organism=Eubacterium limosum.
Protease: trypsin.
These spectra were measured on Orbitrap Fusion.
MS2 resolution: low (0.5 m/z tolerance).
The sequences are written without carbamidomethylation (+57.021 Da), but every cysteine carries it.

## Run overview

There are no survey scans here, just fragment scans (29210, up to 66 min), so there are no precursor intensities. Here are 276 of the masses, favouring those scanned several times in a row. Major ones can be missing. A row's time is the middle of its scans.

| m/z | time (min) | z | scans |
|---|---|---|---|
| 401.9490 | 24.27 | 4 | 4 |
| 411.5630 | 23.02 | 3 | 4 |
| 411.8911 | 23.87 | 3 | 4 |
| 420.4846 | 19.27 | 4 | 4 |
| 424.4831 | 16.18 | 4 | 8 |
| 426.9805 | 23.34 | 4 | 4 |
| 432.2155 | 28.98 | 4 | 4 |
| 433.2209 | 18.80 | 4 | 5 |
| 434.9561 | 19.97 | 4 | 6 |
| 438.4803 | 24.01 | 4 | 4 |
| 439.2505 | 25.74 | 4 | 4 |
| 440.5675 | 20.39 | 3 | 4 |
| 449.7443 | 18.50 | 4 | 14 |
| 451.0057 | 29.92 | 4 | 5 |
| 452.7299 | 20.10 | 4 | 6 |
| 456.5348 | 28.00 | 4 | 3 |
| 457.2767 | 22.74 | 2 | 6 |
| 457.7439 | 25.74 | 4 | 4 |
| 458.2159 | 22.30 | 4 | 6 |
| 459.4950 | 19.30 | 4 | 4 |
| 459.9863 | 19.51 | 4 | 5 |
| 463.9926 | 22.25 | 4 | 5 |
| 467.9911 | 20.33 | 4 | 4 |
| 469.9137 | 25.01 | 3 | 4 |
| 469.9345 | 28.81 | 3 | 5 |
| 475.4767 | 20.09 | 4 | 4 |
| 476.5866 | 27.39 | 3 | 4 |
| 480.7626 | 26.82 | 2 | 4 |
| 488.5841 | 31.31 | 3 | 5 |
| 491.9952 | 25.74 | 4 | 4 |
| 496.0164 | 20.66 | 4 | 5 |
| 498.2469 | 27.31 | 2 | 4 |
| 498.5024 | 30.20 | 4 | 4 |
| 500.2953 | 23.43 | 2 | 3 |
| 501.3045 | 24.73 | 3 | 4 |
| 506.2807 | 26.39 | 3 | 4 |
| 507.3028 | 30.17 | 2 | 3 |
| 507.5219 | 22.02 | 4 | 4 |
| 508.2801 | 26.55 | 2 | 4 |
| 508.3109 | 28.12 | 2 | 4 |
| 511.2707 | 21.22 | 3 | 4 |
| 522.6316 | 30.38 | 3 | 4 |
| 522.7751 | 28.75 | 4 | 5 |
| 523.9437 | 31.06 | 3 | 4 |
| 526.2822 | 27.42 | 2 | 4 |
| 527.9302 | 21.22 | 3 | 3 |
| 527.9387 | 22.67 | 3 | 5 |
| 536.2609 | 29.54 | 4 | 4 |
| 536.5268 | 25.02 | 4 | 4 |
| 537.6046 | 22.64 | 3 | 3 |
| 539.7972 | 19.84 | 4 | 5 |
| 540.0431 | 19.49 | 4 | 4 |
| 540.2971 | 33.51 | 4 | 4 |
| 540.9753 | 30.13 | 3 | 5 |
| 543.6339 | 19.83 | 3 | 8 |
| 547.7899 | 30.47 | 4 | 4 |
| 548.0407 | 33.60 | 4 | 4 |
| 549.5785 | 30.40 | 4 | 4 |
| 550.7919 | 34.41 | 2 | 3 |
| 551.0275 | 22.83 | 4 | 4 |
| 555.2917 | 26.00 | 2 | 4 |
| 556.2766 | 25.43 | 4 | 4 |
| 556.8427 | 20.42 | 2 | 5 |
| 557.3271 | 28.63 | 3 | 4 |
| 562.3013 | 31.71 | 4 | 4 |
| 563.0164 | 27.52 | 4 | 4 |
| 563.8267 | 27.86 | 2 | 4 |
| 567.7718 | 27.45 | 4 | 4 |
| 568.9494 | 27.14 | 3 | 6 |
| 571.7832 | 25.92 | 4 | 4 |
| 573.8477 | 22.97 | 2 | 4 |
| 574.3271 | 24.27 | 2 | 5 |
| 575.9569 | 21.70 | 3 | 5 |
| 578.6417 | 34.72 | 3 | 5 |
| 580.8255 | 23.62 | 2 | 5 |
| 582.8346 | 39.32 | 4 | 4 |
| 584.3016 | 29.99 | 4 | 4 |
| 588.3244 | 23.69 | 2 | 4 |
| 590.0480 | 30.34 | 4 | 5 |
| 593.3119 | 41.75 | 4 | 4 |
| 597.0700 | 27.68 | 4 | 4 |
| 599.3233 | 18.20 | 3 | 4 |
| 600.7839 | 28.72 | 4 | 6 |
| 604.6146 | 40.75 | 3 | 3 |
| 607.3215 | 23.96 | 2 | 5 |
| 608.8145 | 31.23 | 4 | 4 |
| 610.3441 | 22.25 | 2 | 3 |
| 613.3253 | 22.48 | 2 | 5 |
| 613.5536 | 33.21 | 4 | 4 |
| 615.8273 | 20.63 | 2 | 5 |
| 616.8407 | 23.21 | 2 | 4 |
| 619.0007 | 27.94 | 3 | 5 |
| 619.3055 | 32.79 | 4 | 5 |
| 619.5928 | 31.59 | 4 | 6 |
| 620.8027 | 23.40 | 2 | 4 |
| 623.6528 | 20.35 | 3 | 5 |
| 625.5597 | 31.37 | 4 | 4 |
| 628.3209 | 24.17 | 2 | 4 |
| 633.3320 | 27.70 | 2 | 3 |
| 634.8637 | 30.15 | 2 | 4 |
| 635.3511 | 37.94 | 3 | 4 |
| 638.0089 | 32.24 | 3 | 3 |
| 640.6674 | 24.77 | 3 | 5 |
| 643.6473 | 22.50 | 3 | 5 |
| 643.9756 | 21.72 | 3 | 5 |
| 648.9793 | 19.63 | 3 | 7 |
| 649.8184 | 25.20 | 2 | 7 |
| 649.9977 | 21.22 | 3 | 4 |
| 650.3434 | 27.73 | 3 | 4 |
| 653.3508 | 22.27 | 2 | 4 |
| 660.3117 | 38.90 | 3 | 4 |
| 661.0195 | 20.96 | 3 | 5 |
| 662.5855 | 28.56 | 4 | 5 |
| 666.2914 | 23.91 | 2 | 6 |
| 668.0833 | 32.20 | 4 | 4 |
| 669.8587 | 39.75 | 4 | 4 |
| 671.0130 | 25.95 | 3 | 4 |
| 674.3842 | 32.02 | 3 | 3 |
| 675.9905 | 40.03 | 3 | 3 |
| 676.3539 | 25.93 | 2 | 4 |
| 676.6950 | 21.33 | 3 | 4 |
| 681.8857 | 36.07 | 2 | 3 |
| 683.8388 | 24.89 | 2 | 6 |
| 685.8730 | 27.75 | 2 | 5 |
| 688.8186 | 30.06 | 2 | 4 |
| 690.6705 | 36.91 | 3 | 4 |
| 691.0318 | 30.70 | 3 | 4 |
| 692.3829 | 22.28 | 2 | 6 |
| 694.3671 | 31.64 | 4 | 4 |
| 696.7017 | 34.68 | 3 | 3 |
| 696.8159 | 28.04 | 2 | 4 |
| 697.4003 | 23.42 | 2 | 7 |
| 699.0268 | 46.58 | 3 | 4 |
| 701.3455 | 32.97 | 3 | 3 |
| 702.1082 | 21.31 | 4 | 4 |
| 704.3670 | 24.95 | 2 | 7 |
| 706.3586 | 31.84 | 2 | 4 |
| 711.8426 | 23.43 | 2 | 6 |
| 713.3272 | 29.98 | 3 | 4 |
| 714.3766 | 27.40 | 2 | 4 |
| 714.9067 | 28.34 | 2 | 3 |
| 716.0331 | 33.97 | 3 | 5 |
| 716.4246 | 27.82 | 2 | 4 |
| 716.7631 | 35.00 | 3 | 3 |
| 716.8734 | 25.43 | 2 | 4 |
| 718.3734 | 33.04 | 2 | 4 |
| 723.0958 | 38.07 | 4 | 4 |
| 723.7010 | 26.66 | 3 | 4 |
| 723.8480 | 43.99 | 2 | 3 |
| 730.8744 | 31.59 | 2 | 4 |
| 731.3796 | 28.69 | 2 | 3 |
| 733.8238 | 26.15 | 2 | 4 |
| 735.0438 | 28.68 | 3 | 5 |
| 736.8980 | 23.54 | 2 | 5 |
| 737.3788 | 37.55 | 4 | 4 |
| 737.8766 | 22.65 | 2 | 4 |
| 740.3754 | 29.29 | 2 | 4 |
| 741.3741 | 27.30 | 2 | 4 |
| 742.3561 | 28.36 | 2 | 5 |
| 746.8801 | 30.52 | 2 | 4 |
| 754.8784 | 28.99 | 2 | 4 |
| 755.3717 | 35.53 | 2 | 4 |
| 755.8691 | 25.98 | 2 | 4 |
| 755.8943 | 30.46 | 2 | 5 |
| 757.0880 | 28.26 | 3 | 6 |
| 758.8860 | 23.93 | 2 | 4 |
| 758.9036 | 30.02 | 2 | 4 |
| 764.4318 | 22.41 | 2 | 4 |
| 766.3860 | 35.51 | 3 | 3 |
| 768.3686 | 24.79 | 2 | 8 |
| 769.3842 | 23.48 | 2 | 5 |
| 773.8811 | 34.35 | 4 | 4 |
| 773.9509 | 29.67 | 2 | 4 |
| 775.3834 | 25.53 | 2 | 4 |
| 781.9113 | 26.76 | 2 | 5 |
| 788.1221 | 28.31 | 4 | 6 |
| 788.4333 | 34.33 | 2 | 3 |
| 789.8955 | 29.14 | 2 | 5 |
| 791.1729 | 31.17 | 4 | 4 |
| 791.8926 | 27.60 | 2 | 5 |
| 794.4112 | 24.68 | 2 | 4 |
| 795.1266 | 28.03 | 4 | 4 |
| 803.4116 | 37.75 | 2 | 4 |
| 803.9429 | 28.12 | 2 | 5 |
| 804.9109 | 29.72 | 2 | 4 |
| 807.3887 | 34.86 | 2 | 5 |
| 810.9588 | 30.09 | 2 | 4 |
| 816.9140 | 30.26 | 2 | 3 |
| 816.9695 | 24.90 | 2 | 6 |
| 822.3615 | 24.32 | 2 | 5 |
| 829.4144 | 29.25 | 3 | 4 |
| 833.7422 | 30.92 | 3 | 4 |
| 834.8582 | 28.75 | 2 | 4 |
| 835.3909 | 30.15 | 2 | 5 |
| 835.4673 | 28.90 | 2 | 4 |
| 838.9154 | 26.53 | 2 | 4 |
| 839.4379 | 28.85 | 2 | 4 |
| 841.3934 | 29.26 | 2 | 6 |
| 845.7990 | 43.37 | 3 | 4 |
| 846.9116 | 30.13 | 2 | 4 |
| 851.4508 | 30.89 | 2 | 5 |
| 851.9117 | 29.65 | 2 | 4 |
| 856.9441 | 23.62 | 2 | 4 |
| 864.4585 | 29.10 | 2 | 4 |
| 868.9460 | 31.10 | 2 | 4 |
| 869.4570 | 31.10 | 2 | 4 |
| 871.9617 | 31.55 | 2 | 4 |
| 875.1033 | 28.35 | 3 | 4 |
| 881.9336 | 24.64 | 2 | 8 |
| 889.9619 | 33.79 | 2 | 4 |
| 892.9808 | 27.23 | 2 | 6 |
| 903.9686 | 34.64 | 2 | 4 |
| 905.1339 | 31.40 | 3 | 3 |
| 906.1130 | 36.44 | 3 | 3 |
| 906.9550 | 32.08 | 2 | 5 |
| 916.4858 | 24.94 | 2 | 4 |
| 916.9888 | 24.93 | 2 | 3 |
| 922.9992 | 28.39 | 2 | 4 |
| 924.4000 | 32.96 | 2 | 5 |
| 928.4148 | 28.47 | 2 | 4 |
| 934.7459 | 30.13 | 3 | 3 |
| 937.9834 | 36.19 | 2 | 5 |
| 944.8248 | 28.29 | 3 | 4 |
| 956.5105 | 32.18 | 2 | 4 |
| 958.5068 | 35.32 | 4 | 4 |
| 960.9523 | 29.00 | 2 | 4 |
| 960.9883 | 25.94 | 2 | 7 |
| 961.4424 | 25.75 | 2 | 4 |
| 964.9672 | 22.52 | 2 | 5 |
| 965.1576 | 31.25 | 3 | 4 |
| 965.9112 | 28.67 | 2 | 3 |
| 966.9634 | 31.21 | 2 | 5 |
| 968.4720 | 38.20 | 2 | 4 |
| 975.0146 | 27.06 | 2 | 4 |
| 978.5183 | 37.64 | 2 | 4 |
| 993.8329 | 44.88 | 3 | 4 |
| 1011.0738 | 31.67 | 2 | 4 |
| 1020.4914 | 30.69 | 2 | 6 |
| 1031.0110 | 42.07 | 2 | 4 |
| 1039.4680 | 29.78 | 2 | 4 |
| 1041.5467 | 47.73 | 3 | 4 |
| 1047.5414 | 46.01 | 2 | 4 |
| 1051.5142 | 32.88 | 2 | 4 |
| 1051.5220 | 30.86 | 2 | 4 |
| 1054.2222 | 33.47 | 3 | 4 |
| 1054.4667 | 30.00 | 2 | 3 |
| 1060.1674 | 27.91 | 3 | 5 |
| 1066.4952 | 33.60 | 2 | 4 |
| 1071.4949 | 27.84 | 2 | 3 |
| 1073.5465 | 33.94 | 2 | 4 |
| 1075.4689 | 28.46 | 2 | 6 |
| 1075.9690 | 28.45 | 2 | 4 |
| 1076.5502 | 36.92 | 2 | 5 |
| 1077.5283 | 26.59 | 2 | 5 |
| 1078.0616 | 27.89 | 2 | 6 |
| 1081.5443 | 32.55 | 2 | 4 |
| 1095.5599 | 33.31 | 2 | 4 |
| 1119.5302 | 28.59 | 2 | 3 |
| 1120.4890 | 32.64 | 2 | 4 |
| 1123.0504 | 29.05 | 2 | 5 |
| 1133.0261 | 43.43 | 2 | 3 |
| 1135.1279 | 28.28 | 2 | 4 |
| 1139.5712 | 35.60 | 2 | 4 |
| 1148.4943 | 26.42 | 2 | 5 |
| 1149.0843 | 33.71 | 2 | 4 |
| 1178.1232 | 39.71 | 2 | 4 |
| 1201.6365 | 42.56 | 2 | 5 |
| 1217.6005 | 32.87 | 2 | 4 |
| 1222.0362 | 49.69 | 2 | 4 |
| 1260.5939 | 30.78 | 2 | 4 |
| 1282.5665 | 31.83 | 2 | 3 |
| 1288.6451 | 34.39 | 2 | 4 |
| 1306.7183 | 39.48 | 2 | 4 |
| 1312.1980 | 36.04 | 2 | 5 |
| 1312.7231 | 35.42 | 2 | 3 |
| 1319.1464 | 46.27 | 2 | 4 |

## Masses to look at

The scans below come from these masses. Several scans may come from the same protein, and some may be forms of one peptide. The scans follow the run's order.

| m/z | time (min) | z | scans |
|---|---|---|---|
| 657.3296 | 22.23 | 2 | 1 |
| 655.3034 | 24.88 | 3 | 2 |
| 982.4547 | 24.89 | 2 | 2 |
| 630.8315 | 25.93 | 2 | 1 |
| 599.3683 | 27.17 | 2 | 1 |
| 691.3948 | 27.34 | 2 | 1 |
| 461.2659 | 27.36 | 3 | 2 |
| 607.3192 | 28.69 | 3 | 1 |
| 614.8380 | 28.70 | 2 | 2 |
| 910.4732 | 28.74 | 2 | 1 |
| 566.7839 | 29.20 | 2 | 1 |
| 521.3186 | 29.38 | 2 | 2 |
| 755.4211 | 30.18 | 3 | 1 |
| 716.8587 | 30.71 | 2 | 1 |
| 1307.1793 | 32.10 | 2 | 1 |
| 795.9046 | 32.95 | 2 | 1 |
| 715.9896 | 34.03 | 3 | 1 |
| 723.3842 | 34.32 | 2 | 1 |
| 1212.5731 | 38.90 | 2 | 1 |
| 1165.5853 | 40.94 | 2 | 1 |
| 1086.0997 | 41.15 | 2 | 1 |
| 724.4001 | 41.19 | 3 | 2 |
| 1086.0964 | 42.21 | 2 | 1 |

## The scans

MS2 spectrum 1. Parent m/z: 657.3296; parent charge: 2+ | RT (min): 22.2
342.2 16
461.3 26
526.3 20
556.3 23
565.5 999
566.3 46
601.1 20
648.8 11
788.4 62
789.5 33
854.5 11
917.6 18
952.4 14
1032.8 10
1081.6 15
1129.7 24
Fragment matches: {"461.3": "y4", "788.4": "y7 +PMV", "1129.7": "y10 +PDE", "565.5": "y10++", "601.1": "y11++ +A", "526.3": "b5", "556.3": "y10-H2O++", "789.5": "y7 isotope"}
Likeliest peptide: IAPDEPMVTGQR
Confidence: secure
Source protein: V-type ATP synthase alpha chain (atpA, A0AAC9W591)

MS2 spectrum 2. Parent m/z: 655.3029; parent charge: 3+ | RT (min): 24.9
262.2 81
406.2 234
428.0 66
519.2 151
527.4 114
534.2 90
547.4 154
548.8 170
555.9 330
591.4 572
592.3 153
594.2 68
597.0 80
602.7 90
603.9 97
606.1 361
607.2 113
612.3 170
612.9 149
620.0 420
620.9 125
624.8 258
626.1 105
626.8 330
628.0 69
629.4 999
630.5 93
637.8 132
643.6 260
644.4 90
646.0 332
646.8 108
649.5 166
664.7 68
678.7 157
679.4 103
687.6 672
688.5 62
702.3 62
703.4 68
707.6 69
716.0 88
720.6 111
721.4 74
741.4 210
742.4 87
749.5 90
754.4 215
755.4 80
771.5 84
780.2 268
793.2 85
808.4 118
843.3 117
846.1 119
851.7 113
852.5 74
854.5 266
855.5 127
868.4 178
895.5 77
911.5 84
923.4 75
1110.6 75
Fragment matches: {"262.2": "y2 +SR", "406.2": "y4 +GS", "534.2": "y5 +Q", "591.4": "y6 +G", "754.4": "y7 +Y", "868.4": "y8 +N", "527.4": "y10++ +GQ", "1110.6": "y11 +G", "555.9": "y11++", "612.3": "y12++ +I", "741.4": "b7", "854.5": "b8 +I", "428.0": "b8++", "911.5": "b9 +G", "548.8": "b11++ +GQ", "606.1": "b12++ +N", "687.6": "b13++ +Y", "716.0": "b14++ +G", "780.2": "b15++ +Q", "808.4": "b16++ +G", "895.5": "b18++ +SS", "597.0": "b12-H2O++", "649.5": "precursor-H2O+++", "592.3": "y6 isotope", "755.4": "y7 isotope", "855.5": "b8 isotope"}
Likeliest peptide: DNHGGFIIGGQNYGQGSSR
Confidence: secure
Source protein: Aconitate hydratase (B2M23_07205, A0AAC9W2T9)

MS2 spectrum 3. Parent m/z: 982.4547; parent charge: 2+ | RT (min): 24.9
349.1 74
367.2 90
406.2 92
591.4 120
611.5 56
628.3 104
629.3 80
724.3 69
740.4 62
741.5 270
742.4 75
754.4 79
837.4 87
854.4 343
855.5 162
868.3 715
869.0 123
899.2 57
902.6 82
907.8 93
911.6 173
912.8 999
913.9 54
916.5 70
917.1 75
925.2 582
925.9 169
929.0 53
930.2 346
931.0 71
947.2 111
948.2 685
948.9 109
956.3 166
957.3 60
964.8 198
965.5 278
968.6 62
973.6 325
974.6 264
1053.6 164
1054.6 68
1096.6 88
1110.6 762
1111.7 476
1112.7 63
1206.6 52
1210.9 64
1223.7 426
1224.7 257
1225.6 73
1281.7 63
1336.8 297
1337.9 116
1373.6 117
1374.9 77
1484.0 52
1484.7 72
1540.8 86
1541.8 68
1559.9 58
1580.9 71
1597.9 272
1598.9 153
Same neutral mass as scan 2, in a different charge state and at about the same time. The peaks in common include that scan's b7, b8, b9, y6, y7 and y11.
Fragment matches: {"591.4": "y6", "754.4": "y7 +Y", "1053.6": "y10 +GQN", "1110.6": "y11 +G", "1223.7": "y12 +I", "1336.8": "y13 +I", "1484.0": "y14 +F", "1597.9": "y16 +GG", "868.3": "y17++ +H", "925.2": "y18++ +N", "367.2": "b3 +DNH", "628.3": "b6 +GGF", "741.5": "b7 +I", "854.4": "b8 +I", "911.6": "b9 +G", "968.6": "b10 +G", "1096.6": "b11 +Q", "1373.6": "b13 +NY", "1206.6": "y12-NH3", "1580.9": "y16-NH3", "349.1": "b3-H2O", "837.4": "b8-NH3", "406.2": "b4-H2O or y4", "1540.8": "y15 or b15-H2O", "973.6": "precursor-H2O++", "742.4": "b7 isotope", "855.5": "b8 isotope", "1054.6": "y10 isotope", "1111.7": "y11 isotope", "1224.7": "y12 isotope", "1337.9": "y13 isotope", "1598.9": "y16 isotope"}
Likeliest peptide: DNHGGFIIGGQNYGQGSSR
Confidence: secure
Source protein: Aconitate hydratase (B2M23_07205, A0AAC9W2T9)

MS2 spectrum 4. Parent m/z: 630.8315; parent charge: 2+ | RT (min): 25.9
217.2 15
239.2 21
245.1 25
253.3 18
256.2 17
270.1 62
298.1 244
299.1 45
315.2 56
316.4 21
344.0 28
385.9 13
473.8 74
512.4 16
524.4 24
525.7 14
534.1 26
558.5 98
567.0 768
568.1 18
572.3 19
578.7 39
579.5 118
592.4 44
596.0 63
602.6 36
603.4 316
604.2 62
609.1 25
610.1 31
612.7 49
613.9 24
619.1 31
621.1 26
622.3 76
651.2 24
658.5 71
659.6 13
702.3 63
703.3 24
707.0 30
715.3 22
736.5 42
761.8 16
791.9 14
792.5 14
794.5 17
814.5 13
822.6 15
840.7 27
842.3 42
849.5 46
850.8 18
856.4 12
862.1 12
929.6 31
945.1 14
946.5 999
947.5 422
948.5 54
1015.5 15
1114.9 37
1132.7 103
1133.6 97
Fragment matches: {"603.4": "y5", "702.3": "y6 +V", "849.5": "y7 +F", "946.5": "y8 +P", "473.8": "y8++", "1132.7": "y9 +W", "567.0": "y9++", "315.2": "b2 +KW", "658.5": "b5 +PFV", "929.6": "y8-NH3", "298.1": "b2-NH3", "604.2": "y5 isotope", "659.6": "b5 isotope", "703.3": "y6 isotope", "947.5": "y8 isotope"}
Likeliest peptide: KWPFVPACQK
Confidence: secure
Source protein: V-type ATP synthase alpha chain (atpA, A0AAC9W591)

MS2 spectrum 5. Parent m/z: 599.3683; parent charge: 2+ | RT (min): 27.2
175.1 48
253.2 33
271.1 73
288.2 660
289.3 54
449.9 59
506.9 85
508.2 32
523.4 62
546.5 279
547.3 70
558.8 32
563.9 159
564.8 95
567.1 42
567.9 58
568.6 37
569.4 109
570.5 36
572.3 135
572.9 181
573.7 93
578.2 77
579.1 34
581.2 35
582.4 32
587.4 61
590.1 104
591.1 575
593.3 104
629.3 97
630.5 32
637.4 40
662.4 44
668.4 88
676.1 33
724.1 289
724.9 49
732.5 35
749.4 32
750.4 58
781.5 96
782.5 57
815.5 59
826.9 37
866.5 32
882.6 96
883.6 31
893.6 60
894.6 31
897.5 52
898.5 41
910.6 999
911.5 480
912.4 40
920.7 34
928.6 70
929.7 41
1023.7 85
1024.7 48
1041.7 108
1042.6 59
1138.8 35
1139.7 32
Fragment matches: {"175.1": "y1 +R", "288.2": "y2 +L", "629.3": "y5 +VIE", "815.5": "y7 +GE", "928.6": "y8 +I", "1041.7": "y9 +L", "569.4": "b5", "668.4": "b6 +V", "781.5": "b7 +I", "910.6": "b8 +E", "1023.7": "b9 +L", "271.1": "y2-NH3", "253.2": "b2-NH3", "893.6": "b8-NH3", "882.6": "a8", "570.5": "b5 isotope", "630.5": "y5 isotope", "782.5": "b7 isotope", "894.6": "b8-NH3 isotope", "911.5": "b8 isotope", "929.7": "y8 isotope", "1042.6": "y9 isotope"}
Likeliest peptide: RLIGEVIELR
Confidence: secure
Source protein: V-type ATP synthase alpha chain (atpA, A0AAC9W591)

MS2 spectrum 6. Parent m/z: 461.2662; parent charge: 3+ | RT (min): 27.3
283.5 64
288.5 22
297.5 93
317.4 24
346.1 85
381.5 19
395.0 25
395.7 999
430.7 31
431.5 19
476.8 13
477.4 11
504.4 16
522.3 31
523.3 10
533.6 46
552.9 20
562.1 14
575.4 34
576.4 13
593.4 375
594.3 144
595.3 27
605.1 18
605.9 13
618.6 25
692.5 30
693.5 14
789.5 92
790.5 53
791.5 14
Fragment matches: {"317.4": "y3 +GIK", "692.5": "y6 +VYL", "522.3": "b5", "346.1": "b7++ +AP", "533.6": "b10++ +VYL", "552.9": "b11-H2O++", "297.5": "b6++ or y5++", "395.7": "y7++ or b8++", "593.4": "y5 or b6", "789.5": "y7 or b8", "523.3": "b5 isotope", "693.5": "y6 isotope"}
Likeliest peptide: EHAALAPVYLGIK
Confidence: secure
Source protein: Aconitate hydratase (B2M23_07205, A0AAC9W2T9)

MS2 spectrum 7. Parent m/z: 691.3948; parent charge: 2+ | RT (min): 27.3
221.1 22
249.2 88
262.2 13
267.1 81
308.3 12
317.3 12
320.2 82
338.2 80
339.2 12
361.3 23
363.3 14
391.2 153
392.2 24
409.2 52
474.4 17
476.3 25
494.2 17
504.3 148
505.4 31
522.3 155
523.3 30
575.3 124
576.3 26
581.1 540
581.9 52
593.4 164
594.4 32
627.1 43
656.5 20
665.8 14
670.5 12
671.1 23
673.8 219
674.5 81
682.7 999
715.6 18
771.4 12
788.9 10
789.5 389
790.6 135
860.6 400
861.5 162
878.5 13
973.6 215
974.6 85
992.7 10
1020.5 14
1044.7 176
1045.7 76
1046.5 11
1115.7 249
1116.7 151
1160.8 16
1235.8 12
Fragment matches: {"317.3": "y3 +GIK", "789.5": "y7", "860.6": "y8 +A", "973.6": "y9 +L", "1044.7": "y10 +A", "1115.7": "y11 +A", "627.1": "y12++ +H", "267.1": "b2 +EH", "338.2": "b3 +A", "409.2": "b4 +A", "522.3": "b5 +L", "674.5": "y6-H2O", "249.2": "b2-H2O", "320.2": "b3-H2O", "391.2": "b4-H2O", "504.3": "b5-H2O", "575.3": "b6-H2O", "593.4": "y5 or b6", "682.7": "precursor-H2O++", "505.4": "b5-H2O isotope", "523.3": "b5 isotope", "790.6": "y7 isotope", "861.5": "y8 isotope", "974.6": "y9 isotope", "1045.7": "y10 isotope", "1116.7": "y11 isotope"}
Likeliest peptide: EHAALAPVYLGIK
Confidence: secure
Source protein: Aconitate hydratase (B2M23_07205, A0AAC9W2T9)

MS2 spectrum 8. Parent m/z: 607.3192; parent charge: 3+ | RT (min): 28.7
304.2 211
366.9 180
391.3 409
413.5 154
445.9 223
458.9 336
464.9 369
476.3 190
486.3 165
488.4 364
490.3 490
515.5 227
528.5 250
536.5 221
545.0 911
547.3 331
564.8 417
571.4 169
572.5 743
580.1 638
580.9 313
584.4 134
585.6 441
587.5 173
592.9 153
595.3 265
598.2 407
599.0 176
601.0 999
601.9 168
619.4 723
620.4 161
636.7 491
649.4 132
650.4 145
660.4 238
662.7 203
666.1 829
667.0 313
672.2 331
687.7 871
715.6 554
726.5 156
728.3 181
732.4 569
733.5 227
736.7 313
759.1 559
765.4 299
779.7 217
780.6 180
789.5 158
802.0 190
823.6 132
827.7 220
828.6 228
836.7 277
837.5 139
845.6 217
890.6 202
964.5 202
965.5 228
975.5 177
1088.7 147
Fragment matches: {"304.2": "y2 +ER", "391.3": "y3 +S", "490.3": "y4 +V", "619.4": "y5 +E", "732.4": "y6 +I", "366.9": "y6++", "845.6": "y7 +L", "528.5": "y9++ +PL", "765.4": "b6", "975.5": "b8 +PL", "488.4": "b8++", "1088.7": "b9 +L", "545.0": "b9++", "666.1": "b11++ +IE", "715.6": "b12++ +V", "759.1": "b13++ +S", "823.6": "b14++ +E", "620.4": "y5 isotope", "733.5": "y6 isotope"}
Likeliest peptide: TKNEEYPLLIEVSER
Confidence: secure
Source protein: Aconitate hydratase (B2M23_07205, A0AAC9W2T9)

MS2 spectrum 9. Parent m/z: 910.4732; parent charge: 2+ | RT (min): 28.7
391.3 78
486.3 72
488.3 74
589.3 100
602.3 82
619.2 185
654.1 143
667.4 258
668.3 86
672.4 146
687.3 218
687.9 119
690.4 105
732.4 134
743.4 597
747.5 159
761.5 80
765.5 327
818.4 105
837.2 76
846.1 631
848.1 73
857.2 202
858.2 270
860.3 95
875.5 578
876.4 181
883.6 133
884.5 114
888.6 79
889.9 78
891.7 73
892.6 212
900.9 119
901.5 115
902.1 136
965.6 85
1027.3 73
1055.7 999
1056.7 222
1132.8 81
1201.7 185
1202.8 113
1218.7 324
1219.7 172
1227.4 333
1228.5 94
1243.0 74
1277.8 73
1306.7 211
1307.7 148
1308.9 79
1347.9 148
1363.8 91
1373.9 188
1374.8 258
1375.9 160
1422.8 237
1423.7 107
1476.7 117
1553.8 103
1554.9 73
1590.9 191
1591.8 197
Same neutral mass as scan 8, at another charge and at about the same time. Shared peaks include that scan's b6, b8++, y3, y5 and y6.
Fragment matches: {"391.3": "y3 +SER", "619.2": "y5 +EV", "732.4": "y6 +I", "1055.7": "y9 +PLL", "1218.7": "y10 +Y", "1476.7": "y12 +EE", "1590.9": "y13 +N", "860.3": "y14++ +K", "602.3": "b5", "765.5": "b6 +Y", "488.3": "b8++ +PL", "1201.7": "b10 +LI", "747.5": "b6-H2O", "901.5": "precursor-H2O++", "1056.7": "y9 isotope", "1202.8": "b10 isotope", "1219.7": "y10 isotope", "1591.8": "y13 isotope"}
Likeliest peptide: TKNEEYPLLIEVSER
Confidence: secure
Source protein: Aconitate hydratase (B2M23_07205, A0AAC9W2T9)

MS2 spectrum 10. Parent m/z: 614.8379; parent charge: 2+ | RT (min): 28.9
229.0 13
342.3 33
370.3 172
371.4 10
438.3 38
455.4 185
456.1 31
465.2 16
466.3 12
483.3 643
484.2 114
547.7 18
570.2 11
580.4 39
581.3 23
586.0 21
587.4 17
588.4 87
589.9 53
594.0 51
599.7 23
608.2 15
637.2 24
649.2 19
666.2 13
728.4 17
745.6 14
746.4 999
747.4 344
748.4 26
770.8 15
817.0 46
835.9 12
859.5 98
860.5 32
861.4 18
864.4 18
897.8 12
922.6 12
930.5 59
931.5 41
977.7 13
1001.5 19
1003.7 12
Fragment matches: {"746.4": "y8", "859.5": "y9 +I", "930.5": "y10 +A", "370.3": "b5", "483.3": "b6 +I", "580.4": "b7 +P", "342.3": "a5", "455.4": "a6", "371.4": "b5 isotope", "484.2": "b6 isotope", "747.4": "y8 isotope", "860.5": "y9 isotope", "931.5": "y10 isotope"}
Likeliest peptide: GGIAAIPGPFGSGK
Confidence: secure
Source protein: V-type ATP synthase alpha chain (atpA, A0AAC9W591)

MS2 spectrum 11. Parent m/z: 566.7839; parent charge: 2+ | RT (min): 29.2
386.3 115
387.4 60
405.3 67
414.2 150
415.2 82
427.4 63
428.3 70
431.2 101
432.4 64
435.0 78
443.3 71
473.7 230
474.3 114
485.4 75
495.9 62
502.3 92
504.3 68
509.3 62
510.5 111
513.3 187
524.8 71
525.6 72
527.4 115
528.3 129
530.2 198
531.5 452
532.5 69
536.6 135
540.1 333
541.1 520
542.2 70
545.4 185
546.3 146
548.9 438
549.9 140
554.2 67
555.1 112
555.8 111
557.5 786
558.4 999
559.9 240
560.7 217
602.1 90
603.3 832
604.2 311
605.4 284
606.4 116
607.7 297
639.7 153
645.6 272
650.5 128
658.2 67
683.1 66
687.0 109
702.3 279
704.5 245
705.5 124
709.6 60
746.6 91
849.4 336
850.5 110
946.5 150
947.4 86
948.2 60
Compared with scan 4, this peptide measures about 128.10 Da lighter. Shared peaks include scan 4's y5, y6, y7, y8 and y8++. Shifted by that mass: scan 4's b5 to 530.2 (b4 here).
Fragment matches: {"603.3": "y5", "702.3": "y6 +V", "849.4": "y7 +F", "946.5": "y8 +P", "473.7": "y8++", "431.2": "b3 +WPF", "530.2": "b4 +V", "557.5": "precursor-H2O++", "604.2": "y5 isotope", "850.5": "y7 isotope", "947.4": "y8 isotope"}
Likeliest peptide: WPFVPACQK
Confidence: secure
Source protein: V-type ATP synthase alpha chain (atpA, A0AAC9W591)

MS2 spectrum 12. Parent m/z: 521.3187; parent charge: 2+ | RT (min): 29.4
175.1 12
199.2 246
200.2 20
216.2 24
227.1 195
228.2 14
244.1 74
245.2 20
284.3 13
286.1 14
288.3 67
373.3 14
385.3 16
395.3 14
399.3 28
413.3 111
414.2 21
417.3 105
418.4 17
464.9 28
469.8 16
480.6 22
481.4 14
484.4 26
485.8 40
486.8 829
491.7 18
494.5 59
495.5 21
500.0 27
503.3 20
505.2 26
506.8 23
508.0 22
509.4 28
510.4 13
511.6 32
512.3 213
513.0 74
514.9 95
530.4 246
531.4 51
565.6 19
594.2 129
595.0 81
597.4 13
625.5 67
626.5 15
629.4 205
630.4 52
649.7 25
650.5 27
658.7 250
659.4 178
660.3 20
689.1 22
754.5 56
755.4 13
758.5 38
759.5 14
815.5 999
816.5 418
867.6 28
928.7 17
Compared with scan 5, this peptide measures about 156.10 Da lighter. Shared peaks include that scan's y1, y2, y5 and y7. Moved by the same mass: that scan's b5 to 413.3 (b4 here), b7 to 625.5 (b6 here), b8 to 754.5 (b7 here), b9 to 867.6 (b8 here).
Fragment matches: {"175.1": "y1 +R", "288.3": "y2 +L", "417.3": "y3 +E", "530.4": "y4 +I", "629.4": "y5 +V", "758.5": "y6 +E", "815.5": "y7 +G", "464.9": "y8++ +I", "227.1": "b2 +LI", "413.3": "b4 +GE", "625.5": "b6 +VI", "754.5": "b7 +E", "867.6": "b8 +L", "494.5": "b5-H2O", "199.2": "a2", "484.4": "a5", "414.2": "b4 isotope", "418.4": "y3 isotope", "495.5": "b5-H2O isotope", "531.4": "y4 isotope", "626.5": "b6 isotope", "630.4": "y5 isotope", "755.4": "b7 isotope", "759.5": "y6 isotope", "816.5": "y7 isotope"}
Likeliest peptide: LIGEVIELR
Confidence: secure
Source protein: V-type ATP synthase alpha chain (atpA, A0AAC9W591)

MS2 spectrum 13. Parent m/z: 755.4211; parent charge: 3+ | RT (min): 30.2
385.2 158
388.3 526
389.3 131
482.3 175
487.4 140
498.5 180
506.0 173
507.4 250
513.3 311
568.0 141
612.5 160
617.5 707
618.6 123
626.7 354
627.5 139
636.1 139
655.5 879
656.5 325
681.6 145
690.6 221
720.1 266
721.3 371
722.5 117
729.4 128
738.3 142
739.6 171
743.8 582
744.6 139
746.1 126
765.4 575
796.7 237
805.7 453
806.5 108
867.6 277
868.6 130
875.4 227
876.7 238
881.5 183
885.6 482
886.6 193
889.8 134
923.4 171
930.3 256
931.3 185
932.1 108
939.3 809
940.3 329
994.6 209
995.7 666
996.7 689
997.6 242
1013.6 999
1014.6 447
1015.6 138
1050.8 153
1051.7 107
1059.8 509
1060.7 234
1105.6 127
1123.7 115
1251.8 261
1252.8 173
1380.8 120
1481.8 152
Fragment matches: {"388.3": "y3 +LQK", "487.4": "y4 +V", "655.5": "y6 +PA", "885.6": "y8 +ET", "1013.6": "y9 +Q", "507.4": "y9++", "636.1": "y12++ +GTV", "876.7": "y17++", "385.2": "b4", "513.3": "b5 +K", "881.5": "b9", "994.6": "b10 +I", "1251.8": "b13 +GTV", "626.7": "b13++", "690.6": "b14++ +Q", "805.7": "b16++ +ET", "889.8": "b18++ +PA", "939.3": "b19++ +V", "995.7": "b20++ +L", "1059.8": "b21++ +Q", "739.6": "y7-NH3", "568.0": "b12-H2O++", "617.5": "b13-H2O++", "681.6": "b14-H2O++", "746.1": "b15-H2O++", "796.7": "b16-H2O++", "930.3": "b19-H2O++", "1050.8": "b21-H2O++", "867.6": "y17-H2O++ or y8-H2O", "389.3": "y3 isotope", "656.5": "y6 isotope", "886.6": "y8 isotope", "1014.6": "y9 isotope", "1252.8": "b13 isotope"}
Likeliest peptide: GDVLKPGDVIGTVQETPAVLQK
Confidence: secure
Source protein: V-type ATP synthase alpha chain (atpA, A0AAC9W591)

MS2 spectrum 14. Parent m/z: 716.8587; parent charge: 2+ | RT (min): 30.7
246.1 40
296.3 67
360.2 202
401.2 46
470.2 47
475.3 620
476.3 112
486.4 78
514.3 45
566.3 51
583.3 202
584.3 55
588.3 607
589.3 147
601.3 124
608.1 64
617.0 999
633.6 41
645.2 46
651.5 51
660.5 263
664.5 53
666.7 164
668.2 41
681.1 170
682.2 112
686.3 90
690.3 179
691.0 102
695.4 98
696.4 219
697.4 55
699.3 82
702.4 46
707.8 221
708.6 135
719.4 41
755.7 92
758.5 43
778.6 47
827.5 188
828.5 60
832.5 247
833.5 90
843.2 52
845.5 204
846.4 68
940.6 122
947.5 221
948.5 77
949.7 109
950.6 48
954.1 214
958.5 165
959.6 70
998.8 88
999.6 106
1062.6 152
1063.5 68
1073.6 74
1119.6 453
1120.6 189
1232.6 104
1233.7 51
Fragment matches: {"246.1": "y2 +AR", "360.2": "y3 +N", "475.3": "y4 +D", "588.3": "y5 +I", "719.4": "y6 +M", "832.5": "y7 +L", "947.5": "y8 +D", "1062.6": "y9 +D", "1119.6": "y10 +G", "1232.6": "y11 +L", "617.0": "y11++", "660.5": "y12++ +S", "486.4": "b5", "601.3": "b6 +D", "845.5": "b8 +LM", "958.5": "b9 +I", "1073.6": "b10 +D", "702.4": "y6-NH3", "296.3": "b3-H2O", "583.3": "b6-H2O", "696.4": "b7-H2O", "827.5": "b8-H2O", "940.6": "b9-H2O", "707.8": "precursor-H2O++", "476.3": "y4 isotope", "584.3": "b6-H2O isotope", "589.3": "y5 isotope", "697.4": "b7-H2O isotope", "828.5": "b8-H2O isotope", "833.5": "y7 isotope", "846.4": "b8 isotope", "948.5": "y8 isotope", "959.6": "b9 isotope", "1063.5": "y9 isotope", "1120.6": "y10 isotope", "1233.7": "y11 isotope"}
Likeliest peptide: ISLGDDLMIDNAR
Confidence: secure
Source protein: Aconitate hydratase (B2M23_07205, A0AAC9W2T9)

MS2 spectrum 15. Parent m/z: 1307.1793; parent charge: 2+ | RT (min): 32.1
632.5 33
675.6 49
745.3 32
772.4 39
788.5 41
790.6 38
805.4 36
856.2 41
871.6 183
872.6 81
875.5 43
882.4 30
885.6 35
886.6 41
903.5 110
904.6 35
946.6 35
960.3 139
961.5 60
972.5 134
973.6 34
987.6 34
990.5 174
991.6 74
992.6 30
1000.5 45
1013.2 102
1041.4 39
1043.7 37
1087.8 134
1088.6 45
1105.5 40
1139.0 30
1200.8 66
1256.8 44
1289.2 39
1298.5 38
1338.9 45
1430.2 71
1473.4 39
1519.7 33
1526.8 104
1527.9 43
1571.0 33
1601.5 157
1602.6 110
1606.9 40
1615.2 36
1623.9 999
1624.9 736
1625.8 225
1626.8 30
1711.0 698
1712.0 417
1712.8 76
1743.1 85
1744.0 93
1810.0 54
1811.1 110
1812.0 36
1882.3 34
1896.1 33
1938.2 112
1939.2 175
Fragment matches: {"675.6": "y6", "871.6": "y8 +PV", "1000.5": "y9 +E", "1200.8": "y11 +IS", "1623.9": "y16", "1711.0": "y17 +S", "856.2": "y17++", "1810.0": "y18 +V", "1938.2": "y20 +GA", "1105.5": "y23++ +SAI", "903.5": "b10", "990.5": "b11 +S", "1743.1": "b19", "1939.2": "b21 +PV", "1606.9": "y16-NH3", "885.6": "b10-H2O", "972.5": "b11-H2O", "875.5": "a10", "1087.8": "y10 or b12", "1526.8": "y15 or b17", "872.6": "y8 isotope", "904.6": "b10 isotope", "973.6": "b11-H2O isotope", "991.6": "b11 isotope", "1624.9": "y16 isotope", "1712.0": "y17 isotope", "1744.0": "b19 isotope"}
Likeliest peptide: YGAISAIGAVSPPGGDISEPVSQATLR
Confidence: secure
Source protein: V-type ATP synthase alpha chain (atpA, A0AAC9W591)

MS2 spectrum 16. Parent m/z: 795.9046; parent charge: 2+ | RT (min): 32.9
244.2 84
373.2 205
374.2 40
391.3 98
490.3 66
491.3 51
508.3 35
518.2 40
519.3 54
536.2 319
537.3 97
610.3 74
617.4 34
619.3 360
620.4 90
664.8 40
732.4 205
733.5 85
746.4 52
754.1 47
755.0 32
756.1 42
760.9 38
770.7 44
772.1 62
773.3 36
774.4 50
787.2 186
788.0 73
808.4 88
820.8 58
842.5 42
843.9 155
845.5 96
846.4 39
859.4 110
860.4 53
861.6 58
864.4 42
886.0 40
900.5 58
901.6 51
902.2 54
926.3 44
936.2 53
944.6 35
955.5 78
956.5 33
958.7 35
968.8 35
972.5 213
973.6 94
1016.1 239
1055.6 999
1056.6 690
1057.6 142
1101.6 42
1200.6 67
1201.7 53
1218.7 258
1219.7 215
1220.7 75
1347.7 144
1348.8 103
Relative to scan 9, this peptide measures about 229.14 Da lighter. The peaks in common include scan 9's y3, y5, y6, y9 and y10. Moved by the same mass: that scan's b5 to 373.2 (b3 here), b6 to 536.2 (b4 here), b10 to 972.5 (b8 here).
Fragment matches: {"391.3": "y3 +SER", "490.3": "y4 +V", "619.3": "y5 +E", "732.4": "y6 +I", "845.5": "y7 +L", "958.7": "y8 +L", "1055.6": "y9 +P", "1218.7": "y10 +Y", "1347.7": "y11 +E", "244.2": "b2 +NE", "373.2": "b3 +E", "536.2": "b4 +Y", "746.4": "b6 +PL", "859.4": "b7 +L", "972.5": "b8 +I", "1101.6": "b9 +E", "1200.6": "b10 +V", "518.2": "b4-H2O", "519.3": "b4-NH3", "842.5": "b7-NH3", "955.5": "b8-NH3", "508.3": "a4", "944.6": "a8", "787.2": "precursor-H2O++", "537.3": "b4 isotope", "620.4": "y5 isotope", "733.5": "y6 isotope", "846.4": "y7 isotope", "860.4": "b7 isotope", "956.5": "b8-NH3 isotope", "973.6": "b8 isotope", "1056.6": "y9 isotope", "1219.7": "y10 isotope", "1348.8": "y11 isotope"}
Likeliest peptide: NEEYPLLIEVSER
Confidence: secure
Source protein: Aconitate hydratase (B2M23_07205, A0AAC9W2T9)

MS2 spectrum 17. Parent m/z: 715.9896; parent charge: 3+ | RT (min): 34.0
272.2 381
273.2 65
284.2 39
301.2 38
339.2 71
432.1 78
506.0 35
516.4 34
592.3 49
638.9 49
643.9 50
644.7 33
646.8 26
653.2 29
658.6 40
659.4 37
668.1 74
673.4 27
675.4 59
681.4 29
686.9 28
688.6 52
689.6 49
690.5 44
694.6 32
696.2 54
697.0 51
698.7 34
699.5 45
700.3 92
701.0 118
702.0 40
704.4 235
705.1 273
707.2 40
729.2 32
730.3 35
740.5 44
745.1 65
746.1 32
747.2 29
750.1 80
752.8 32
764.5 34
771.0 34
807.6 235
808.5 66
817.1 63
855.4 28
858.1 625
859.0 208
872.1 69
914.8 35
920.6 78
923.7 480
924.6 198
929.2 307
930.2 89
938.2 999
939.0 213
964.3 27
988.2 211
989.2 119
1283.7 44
Fragment matches: {"272.2": "y2 +PR", "643.9": "y10++", "700.3": "y11++ +L", "750.1": "y12++ +V", "807.6": "y13++ +D", "858.1": "y14++ +T", "923.7": "y15++ +M", "988.2": "y16++ +E", "301.2": "b3 +GNE", "432.1": "b4 +M", "1283.7": "b11", "938.2": "b16++", "730.3": "b7-NH3", "929.2": "b16-H2O++"}
Likeliest peptide: GNEMTDVLM[Oxidation]EFPELHDPR
Confidence: secure
Source protein: V-type ATP synthase alpha chain (atpA, A0AAC9W591)

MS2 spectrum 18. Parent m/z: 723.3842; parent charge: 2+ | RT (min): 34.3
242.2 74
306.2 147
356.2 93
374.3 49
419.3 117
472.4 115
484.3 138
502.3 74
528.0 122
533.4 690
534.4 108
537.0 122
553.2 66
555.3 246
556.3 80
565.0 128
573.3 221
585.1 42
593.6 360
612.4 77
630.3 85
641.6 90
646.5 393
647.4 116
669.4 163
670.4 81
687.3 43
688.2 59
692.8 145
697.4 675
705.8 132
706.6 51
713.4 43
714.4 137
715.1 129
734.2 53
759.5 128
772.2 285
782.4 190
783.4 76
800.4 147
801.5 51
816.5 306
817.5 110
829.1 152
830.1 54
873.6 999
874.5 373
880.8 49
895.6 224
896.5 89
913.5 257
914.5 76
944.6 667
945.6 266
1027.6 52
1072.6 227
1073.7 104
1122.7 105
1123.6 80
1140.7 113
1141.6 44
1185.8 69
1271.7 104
Fragment matches: {"306.2": "y2 +MR", "419.3": "y3 +L", "533.4": "y4 +N", "646.5": "y5 +I", "759.5": "y6 +L", "816.5": "y7 +G", "873.6": "y8 +G", "944.6": "y9 +A", "1072.6": "y10 +Q", "537.0": "y10++", "1185.8": "y11 +L", "593.6": "y11++", "374.3": "b3 +EML", "502.3": "b4 +Q", "573.3": "b5 +A", "630.3": "b6 +G", "687.3": "b7 +G", "800.4": "b8 +L", "913.5": "b9 +I", "1027.6": "b10 +N", "1140.7": "b11 +L", "1271.7": "b12 +M", "356.2": "b3-H2O", "484.3": "b4-H2O", "555.3": "b5-H2O", "612.4": "b6-H2O", "669.4": "b7-H2O", "782.4": "b8-H2O", "895.6": "b9-H2O", "1122.7": "b11-H2O", "714.4": "precursor-H2O++", "534.4": "y4 isotope", "647.4": "y5 isotope", "670.4": "b7-H2O isotope", "801.5": "b8 isotope", "817.5": "y7 isotope", "874.5": "y8 isotope", "914.5": "b9 isotope", "945.6": "y9 isotope", "1073.7": "y10 isotope", "1141.6": "b11 isotope"}
Likeliest peptide: EMLQAGGLINLMR
Confidence: secure
Source protein: Aconitate hydratase (B2M23_07205, A0AAC9W2T9)

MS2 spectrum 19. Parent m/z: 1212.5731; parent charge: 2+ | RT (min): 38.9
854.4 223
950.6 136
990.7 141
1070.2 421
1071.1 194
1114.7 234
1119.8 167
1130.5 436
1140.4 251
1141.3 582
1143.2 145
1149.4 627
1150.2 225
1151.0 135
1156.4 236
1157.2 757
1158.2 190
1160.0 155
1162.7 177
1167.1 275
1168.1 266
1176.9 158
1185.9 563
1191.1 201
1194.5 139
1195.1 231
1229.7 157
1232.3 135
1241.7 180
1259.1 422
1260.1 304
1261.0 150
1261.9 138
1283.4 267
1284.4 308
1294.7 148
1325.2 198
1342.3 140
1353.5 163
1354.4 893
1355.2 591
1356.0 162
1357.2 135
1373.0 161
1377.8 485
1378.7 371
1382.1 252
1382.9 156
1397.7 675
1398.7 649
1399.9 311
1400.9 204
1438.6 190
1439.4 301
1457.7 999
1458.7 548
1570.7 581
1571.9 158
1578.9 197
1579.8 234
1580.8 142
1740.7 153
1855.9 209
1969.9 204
Fragment matches: {"1130.5": "y9", "1229.7": "y10 +V", "1457.7": "y12 +PM", "1570.7": "y13 +L", "1740.7": "y15 +GI", "1855.9": "y16 +N[Deamidated]", "1969.9": "y17 +N", "1294.7": "b12", "950.6": "b9-NH3", "854.4": "b8 or y7", "1458.7": "y12 isotope", "1571.9": "y13 isotope"}
Likeliest peptide: NNLINN[Deamidated]GILPMVFENEADYDK
Confidence: favoured
Source protein: Aconitate hydratase (B2M23_07205, A0AAC9W2T9), if the peptide is right

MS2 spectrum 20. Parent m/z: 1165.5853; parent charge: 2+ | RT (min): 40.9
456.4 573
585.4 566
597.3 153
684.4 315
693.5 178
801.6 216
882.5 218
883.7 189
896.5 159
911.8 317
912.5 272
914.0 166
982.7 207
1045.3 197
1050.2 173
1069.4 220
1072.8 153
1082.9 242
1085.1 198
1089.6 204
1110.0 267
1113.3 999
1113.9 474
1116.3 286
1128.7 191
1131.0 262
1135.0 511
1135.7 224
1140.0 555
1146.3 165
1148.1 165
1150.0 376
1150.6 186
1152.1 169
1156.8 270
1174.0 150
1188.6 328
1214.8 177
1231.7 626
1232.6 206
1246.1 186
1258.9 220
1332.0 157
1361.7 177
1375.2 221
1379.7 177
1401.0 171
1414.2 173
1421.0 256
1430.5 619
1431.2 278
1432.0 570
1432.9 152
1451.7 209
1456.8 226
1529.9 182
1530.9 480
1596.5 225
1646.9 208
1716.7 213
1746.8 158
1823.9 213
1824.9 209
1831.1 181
Fragment matches: {"456.4": "y4", "585.4": "y5 +E", "684.4": "y6 +V", "911.8": "y8 +NI", "982.7": "y9 +A", "1529.9": "y14", "801.6": "b7", "1646.9": "b15", "597.3": "b6-H2O", "882.5": "b8-H2O", "1156.8": "precursor-H2O++"}
Likeliest peptide: LEGTVDWVFDGEANIVEPIAR
Confidence: probable
Source protein: V-type ATP synthase alpha chain (atpA, A0AAC9W591)

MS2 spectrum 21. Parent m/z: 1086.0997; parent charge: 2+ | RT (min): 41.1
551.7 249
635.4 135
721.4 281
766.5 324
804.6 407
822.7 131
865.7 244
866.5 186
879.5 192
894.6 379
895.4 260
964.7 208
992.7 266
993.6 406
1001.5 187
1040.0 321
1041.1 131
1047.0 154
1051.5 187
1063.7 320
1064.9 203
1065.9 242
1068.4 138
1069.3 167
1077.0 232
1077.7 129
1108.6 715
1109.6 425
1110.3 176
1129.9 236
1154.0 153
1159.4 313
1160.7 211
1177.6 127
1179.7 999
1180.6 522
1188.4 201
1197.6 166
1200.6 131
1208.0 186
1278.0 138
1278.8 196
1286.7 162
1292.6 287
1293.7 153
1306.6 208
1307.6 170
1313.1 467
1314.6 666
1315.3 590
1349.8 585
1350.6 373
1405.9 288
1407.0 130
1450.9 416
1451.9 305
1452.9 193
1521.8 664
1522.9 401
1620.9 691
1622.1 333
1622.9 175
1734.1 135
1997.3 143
Fragment matches: {"635.4": "y5", "766.5": "y6 +M", "894.6": "y7 +Q", "993.6": "y8 +V", "1108.6": "y9 +D", "1179.7": "y10 +A", "1349.8": "y12 +GL", "1450.9": "y13 +T", "1521.8": "y14 +A", "1620.9": "y15 +V", "1734.1": "y16 +I", "1001.5": "y19++ +GPL", "721.4": "b8", "822.7": "b9 +T", "879.5": "b10 +G", "992.7": "b11 +L", "1063.7": "b12 +A", "1278.0": "b14 +DV", "1405.9": "b15 +Q", "1997.3": "b20", "804.6": "b9-H2O", "1160.7": "b13-H2O", "964.7": "a11", "1077.0": "precursor-H2O++", "895.4": "y7 isotope", "1064.9": "b12 isotope", "1109.6": "y9 isotope", "1180.6": "y10 isotope", "1350.6": "y12 isotope", "1407.0": "b15 isotope", "1451.9": "y13 isotope", "1522.9": "y14 isotope", "1622.1": "y15 isotope"}
Likeliest peptide: VAGPLIVATGLADVQMFDVVR
Confidence: secure
Source protein: V-type ATP synthase alpha chain (atpA, A0AAC9W591)

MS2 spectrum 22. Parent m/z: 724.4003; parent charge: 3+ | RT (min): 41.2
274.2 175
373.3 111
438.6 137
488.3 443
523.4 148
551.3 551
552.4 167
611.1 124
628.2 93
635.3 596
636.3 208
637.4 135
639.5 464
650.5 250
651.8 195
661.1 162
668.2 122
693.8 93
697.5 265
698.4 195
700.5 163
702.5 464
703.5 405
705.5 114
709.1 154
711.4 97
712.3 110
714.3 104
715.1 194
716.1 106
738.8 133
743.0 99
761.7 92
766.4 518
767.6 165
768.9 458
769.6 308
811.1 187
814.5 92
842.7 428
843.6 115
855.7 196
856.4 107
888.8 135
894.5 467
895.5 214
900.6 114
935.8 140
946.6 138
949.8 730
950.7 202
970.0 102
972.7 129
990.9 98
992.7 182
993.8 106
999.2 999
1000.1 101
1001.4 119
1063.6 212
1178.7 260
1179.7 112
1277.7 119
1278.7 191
The same neutral mass as scan 21, at another charge and at about the same time. The peaks in common include that scan's b11, b12, b14, y5, y6, y7 and y19++.
Fragment matches: {"274.2": "y2 +VR", "373.3": "y3 +V", "488.3": "y4 +D", "635.3": "y5 +F", "766.4": "y6 +M", "894.5": "y7 +Q", "761.7": "y14++", "811.1": "y15++ +V", "972.7": "y18++ +PLI", "1001.4": "y19++ +G", "551.3": "b6", "650.5": "b7 +V", "992.7": "b11", "1063.6": "b12 +A", "1178.7": "b13 +D", "1277.7": "b14 +V", "639.5": "b14++", "768.9": "b16++ +QM", "842.7": "b17++ +F", "949.8": "b19++ +DV", "999.2": "b20++ +V", "523.4": "b12-H2O++ or a6", "552.4": "b6 isotope", "636.3": "y5 isotope", "895.5": "y7 isotope", "993.8": "b11 isotope"}
Likeliest peptide: VAGPLIVATGLADVQMFDVVR
Confidence: secure
Source protein: V-type ATP synthase alpha chain (atpA, A0AAC9W591)

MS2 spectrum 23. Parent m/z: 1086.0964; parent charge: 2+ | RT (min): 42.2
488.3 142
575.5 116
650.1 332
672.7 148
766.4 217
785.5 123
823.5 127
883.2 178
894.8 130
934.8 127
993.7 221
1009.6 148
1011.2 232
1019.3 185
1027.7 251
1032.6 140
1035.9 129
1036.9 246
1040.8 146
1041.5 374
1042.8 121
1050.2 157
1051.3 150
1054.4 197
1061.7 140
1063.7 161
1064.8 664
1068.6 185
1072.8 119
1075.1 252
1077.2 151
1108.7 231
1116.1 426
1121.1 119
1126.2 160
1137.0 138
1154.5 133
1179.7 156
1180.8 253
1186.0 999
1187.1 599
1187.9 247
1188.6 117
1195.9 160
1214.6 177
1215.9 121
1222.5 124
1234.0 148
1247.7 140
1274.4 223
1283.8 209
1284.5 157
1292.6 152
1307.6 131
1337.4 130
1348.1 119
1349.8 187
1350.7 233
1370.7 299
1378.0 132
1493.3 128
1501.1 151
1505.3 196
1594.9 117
Same neutral mass as scan 22, in a different charge state. Recurring here: scan 22's b7, b12, y4 and y6.
Fragment matches: {"488.3": "y4", "766.4": "y6 +MF", "993.7": "y8 +VQ", "1108.7": "y9 +D", "1179.7": "y10 +A", "1292.6": "y11 +L", "1349.8": "y12 +G", "1036.9": "y20++", "650.1": "b7", "1063.7": "b12", "1077.2": "precursor-H2O++"}
Likeliest peptide: VAGPLIVATGLADVQMFDVVR
Confidence: secure
Source protein: V-type ATP synthase alpha chain (atpA, A0AAC9W591)

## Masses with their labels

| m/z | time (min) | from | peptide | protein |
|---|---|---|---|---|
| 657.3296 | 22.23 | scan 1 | IAPDEPMVTGQR | atpA |
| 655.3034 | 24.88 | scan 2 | DNHGGFIIGGQNYGQGSSR | Aconitate hydratase (A0AAC9W2T9) |
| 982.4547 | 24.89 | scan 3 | DNHGGFIIGGQNYGQGSSR | Aconitate hydratase (A0AAC9W2T9) |
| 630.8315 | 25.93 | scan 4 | KWPFVPACQK | atpA |
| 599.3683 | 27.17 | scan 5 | RLIGEVIELR | atpA |
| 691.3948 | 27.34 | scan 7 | EHAALAPVYLGIK | Aconitate hydratase (A0AAC9W2T9) |
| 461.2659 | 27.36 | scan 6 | EHAALAPVYLGIK | Aconitate hydratase (A0AAC9W2T9) |
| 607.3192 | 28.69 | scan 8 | TKNEEYPLLIEVSER | Aconitate hydratase (A0AAC9W2T9) |
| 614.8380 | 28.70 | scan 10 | GGIAAIPGPFGSGK | atpA |
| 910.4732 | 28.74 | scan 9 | TKNEEYPLLIEVSER | Aconitate hydratase (A0AAC9W2T9) |
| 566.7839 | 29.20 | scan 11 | WPFVPACQK | atpA |
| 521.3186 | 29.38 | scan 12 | LIGEVIELR | atpA |
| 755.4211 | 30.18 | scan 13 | GDVLKPGDVIGTVQETPAVLQK | atpA |
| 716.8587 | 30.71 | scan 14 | ISLGDDLMIDNAR | Aconitate hydratase (A0AAC9W2T9) |
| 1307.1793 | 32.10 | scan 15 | YGAISAIGAVSPPGGDISEPVSQATLR | atpA |
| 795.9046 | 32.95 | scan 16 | NEEYPLLIEVSER | Aconitate hydratase (A0AAC9W2T9) |
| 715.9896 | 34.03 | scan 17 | GNEMTDVLM[Oxidation]EFPELHDPR | atpA |
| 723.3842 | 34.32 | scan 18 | EMLQAGGLINLMR | Aconitate hydratase (A0AAC9W2T9) |
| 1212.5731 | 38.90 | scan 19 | NNLINN[Deamidated]GILPMVFENEADYDK (uncertain) | Aconitate hydratase (A0AAC9W2T9), if the peptide is right |
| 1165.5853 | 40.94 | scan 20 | LEGTVDWVFDGEANIVEPIAR | atpA |
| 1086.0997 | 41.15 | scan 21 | VAGPLIVATGLADVQMFDVVR | atpA |
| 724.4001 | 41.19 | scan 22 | VAGPLIVATGLADVQMFDVVR | atpA |
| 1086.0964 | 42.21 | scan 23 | VAGPLIVATGLADVQMFDVVR | atpA |

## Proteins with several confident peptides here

- Scans 1, 4, 5, 10, 11, 12, 13, 15, 17, 20, 21, 22 and 23: 11 peptides of V-type ATP synthase alpha chain (atpA, A0AAC9W591). These scans cover residues 10-30, 35-44, 117-148, 155-175, 204-215, 226-239, 264-281 and 382-408 of its 592 residues.
- Scans 2, 3, 6, 7, 8, 9, 14, 16 and 18: 6 peptides of Aconitate hydratase (B2M23_07205, A0AAC9W2T9). These scans cover residues 517-548, 582-594, 608-622 and 625-637 of its 640 residues. Scan 19 may belong here too.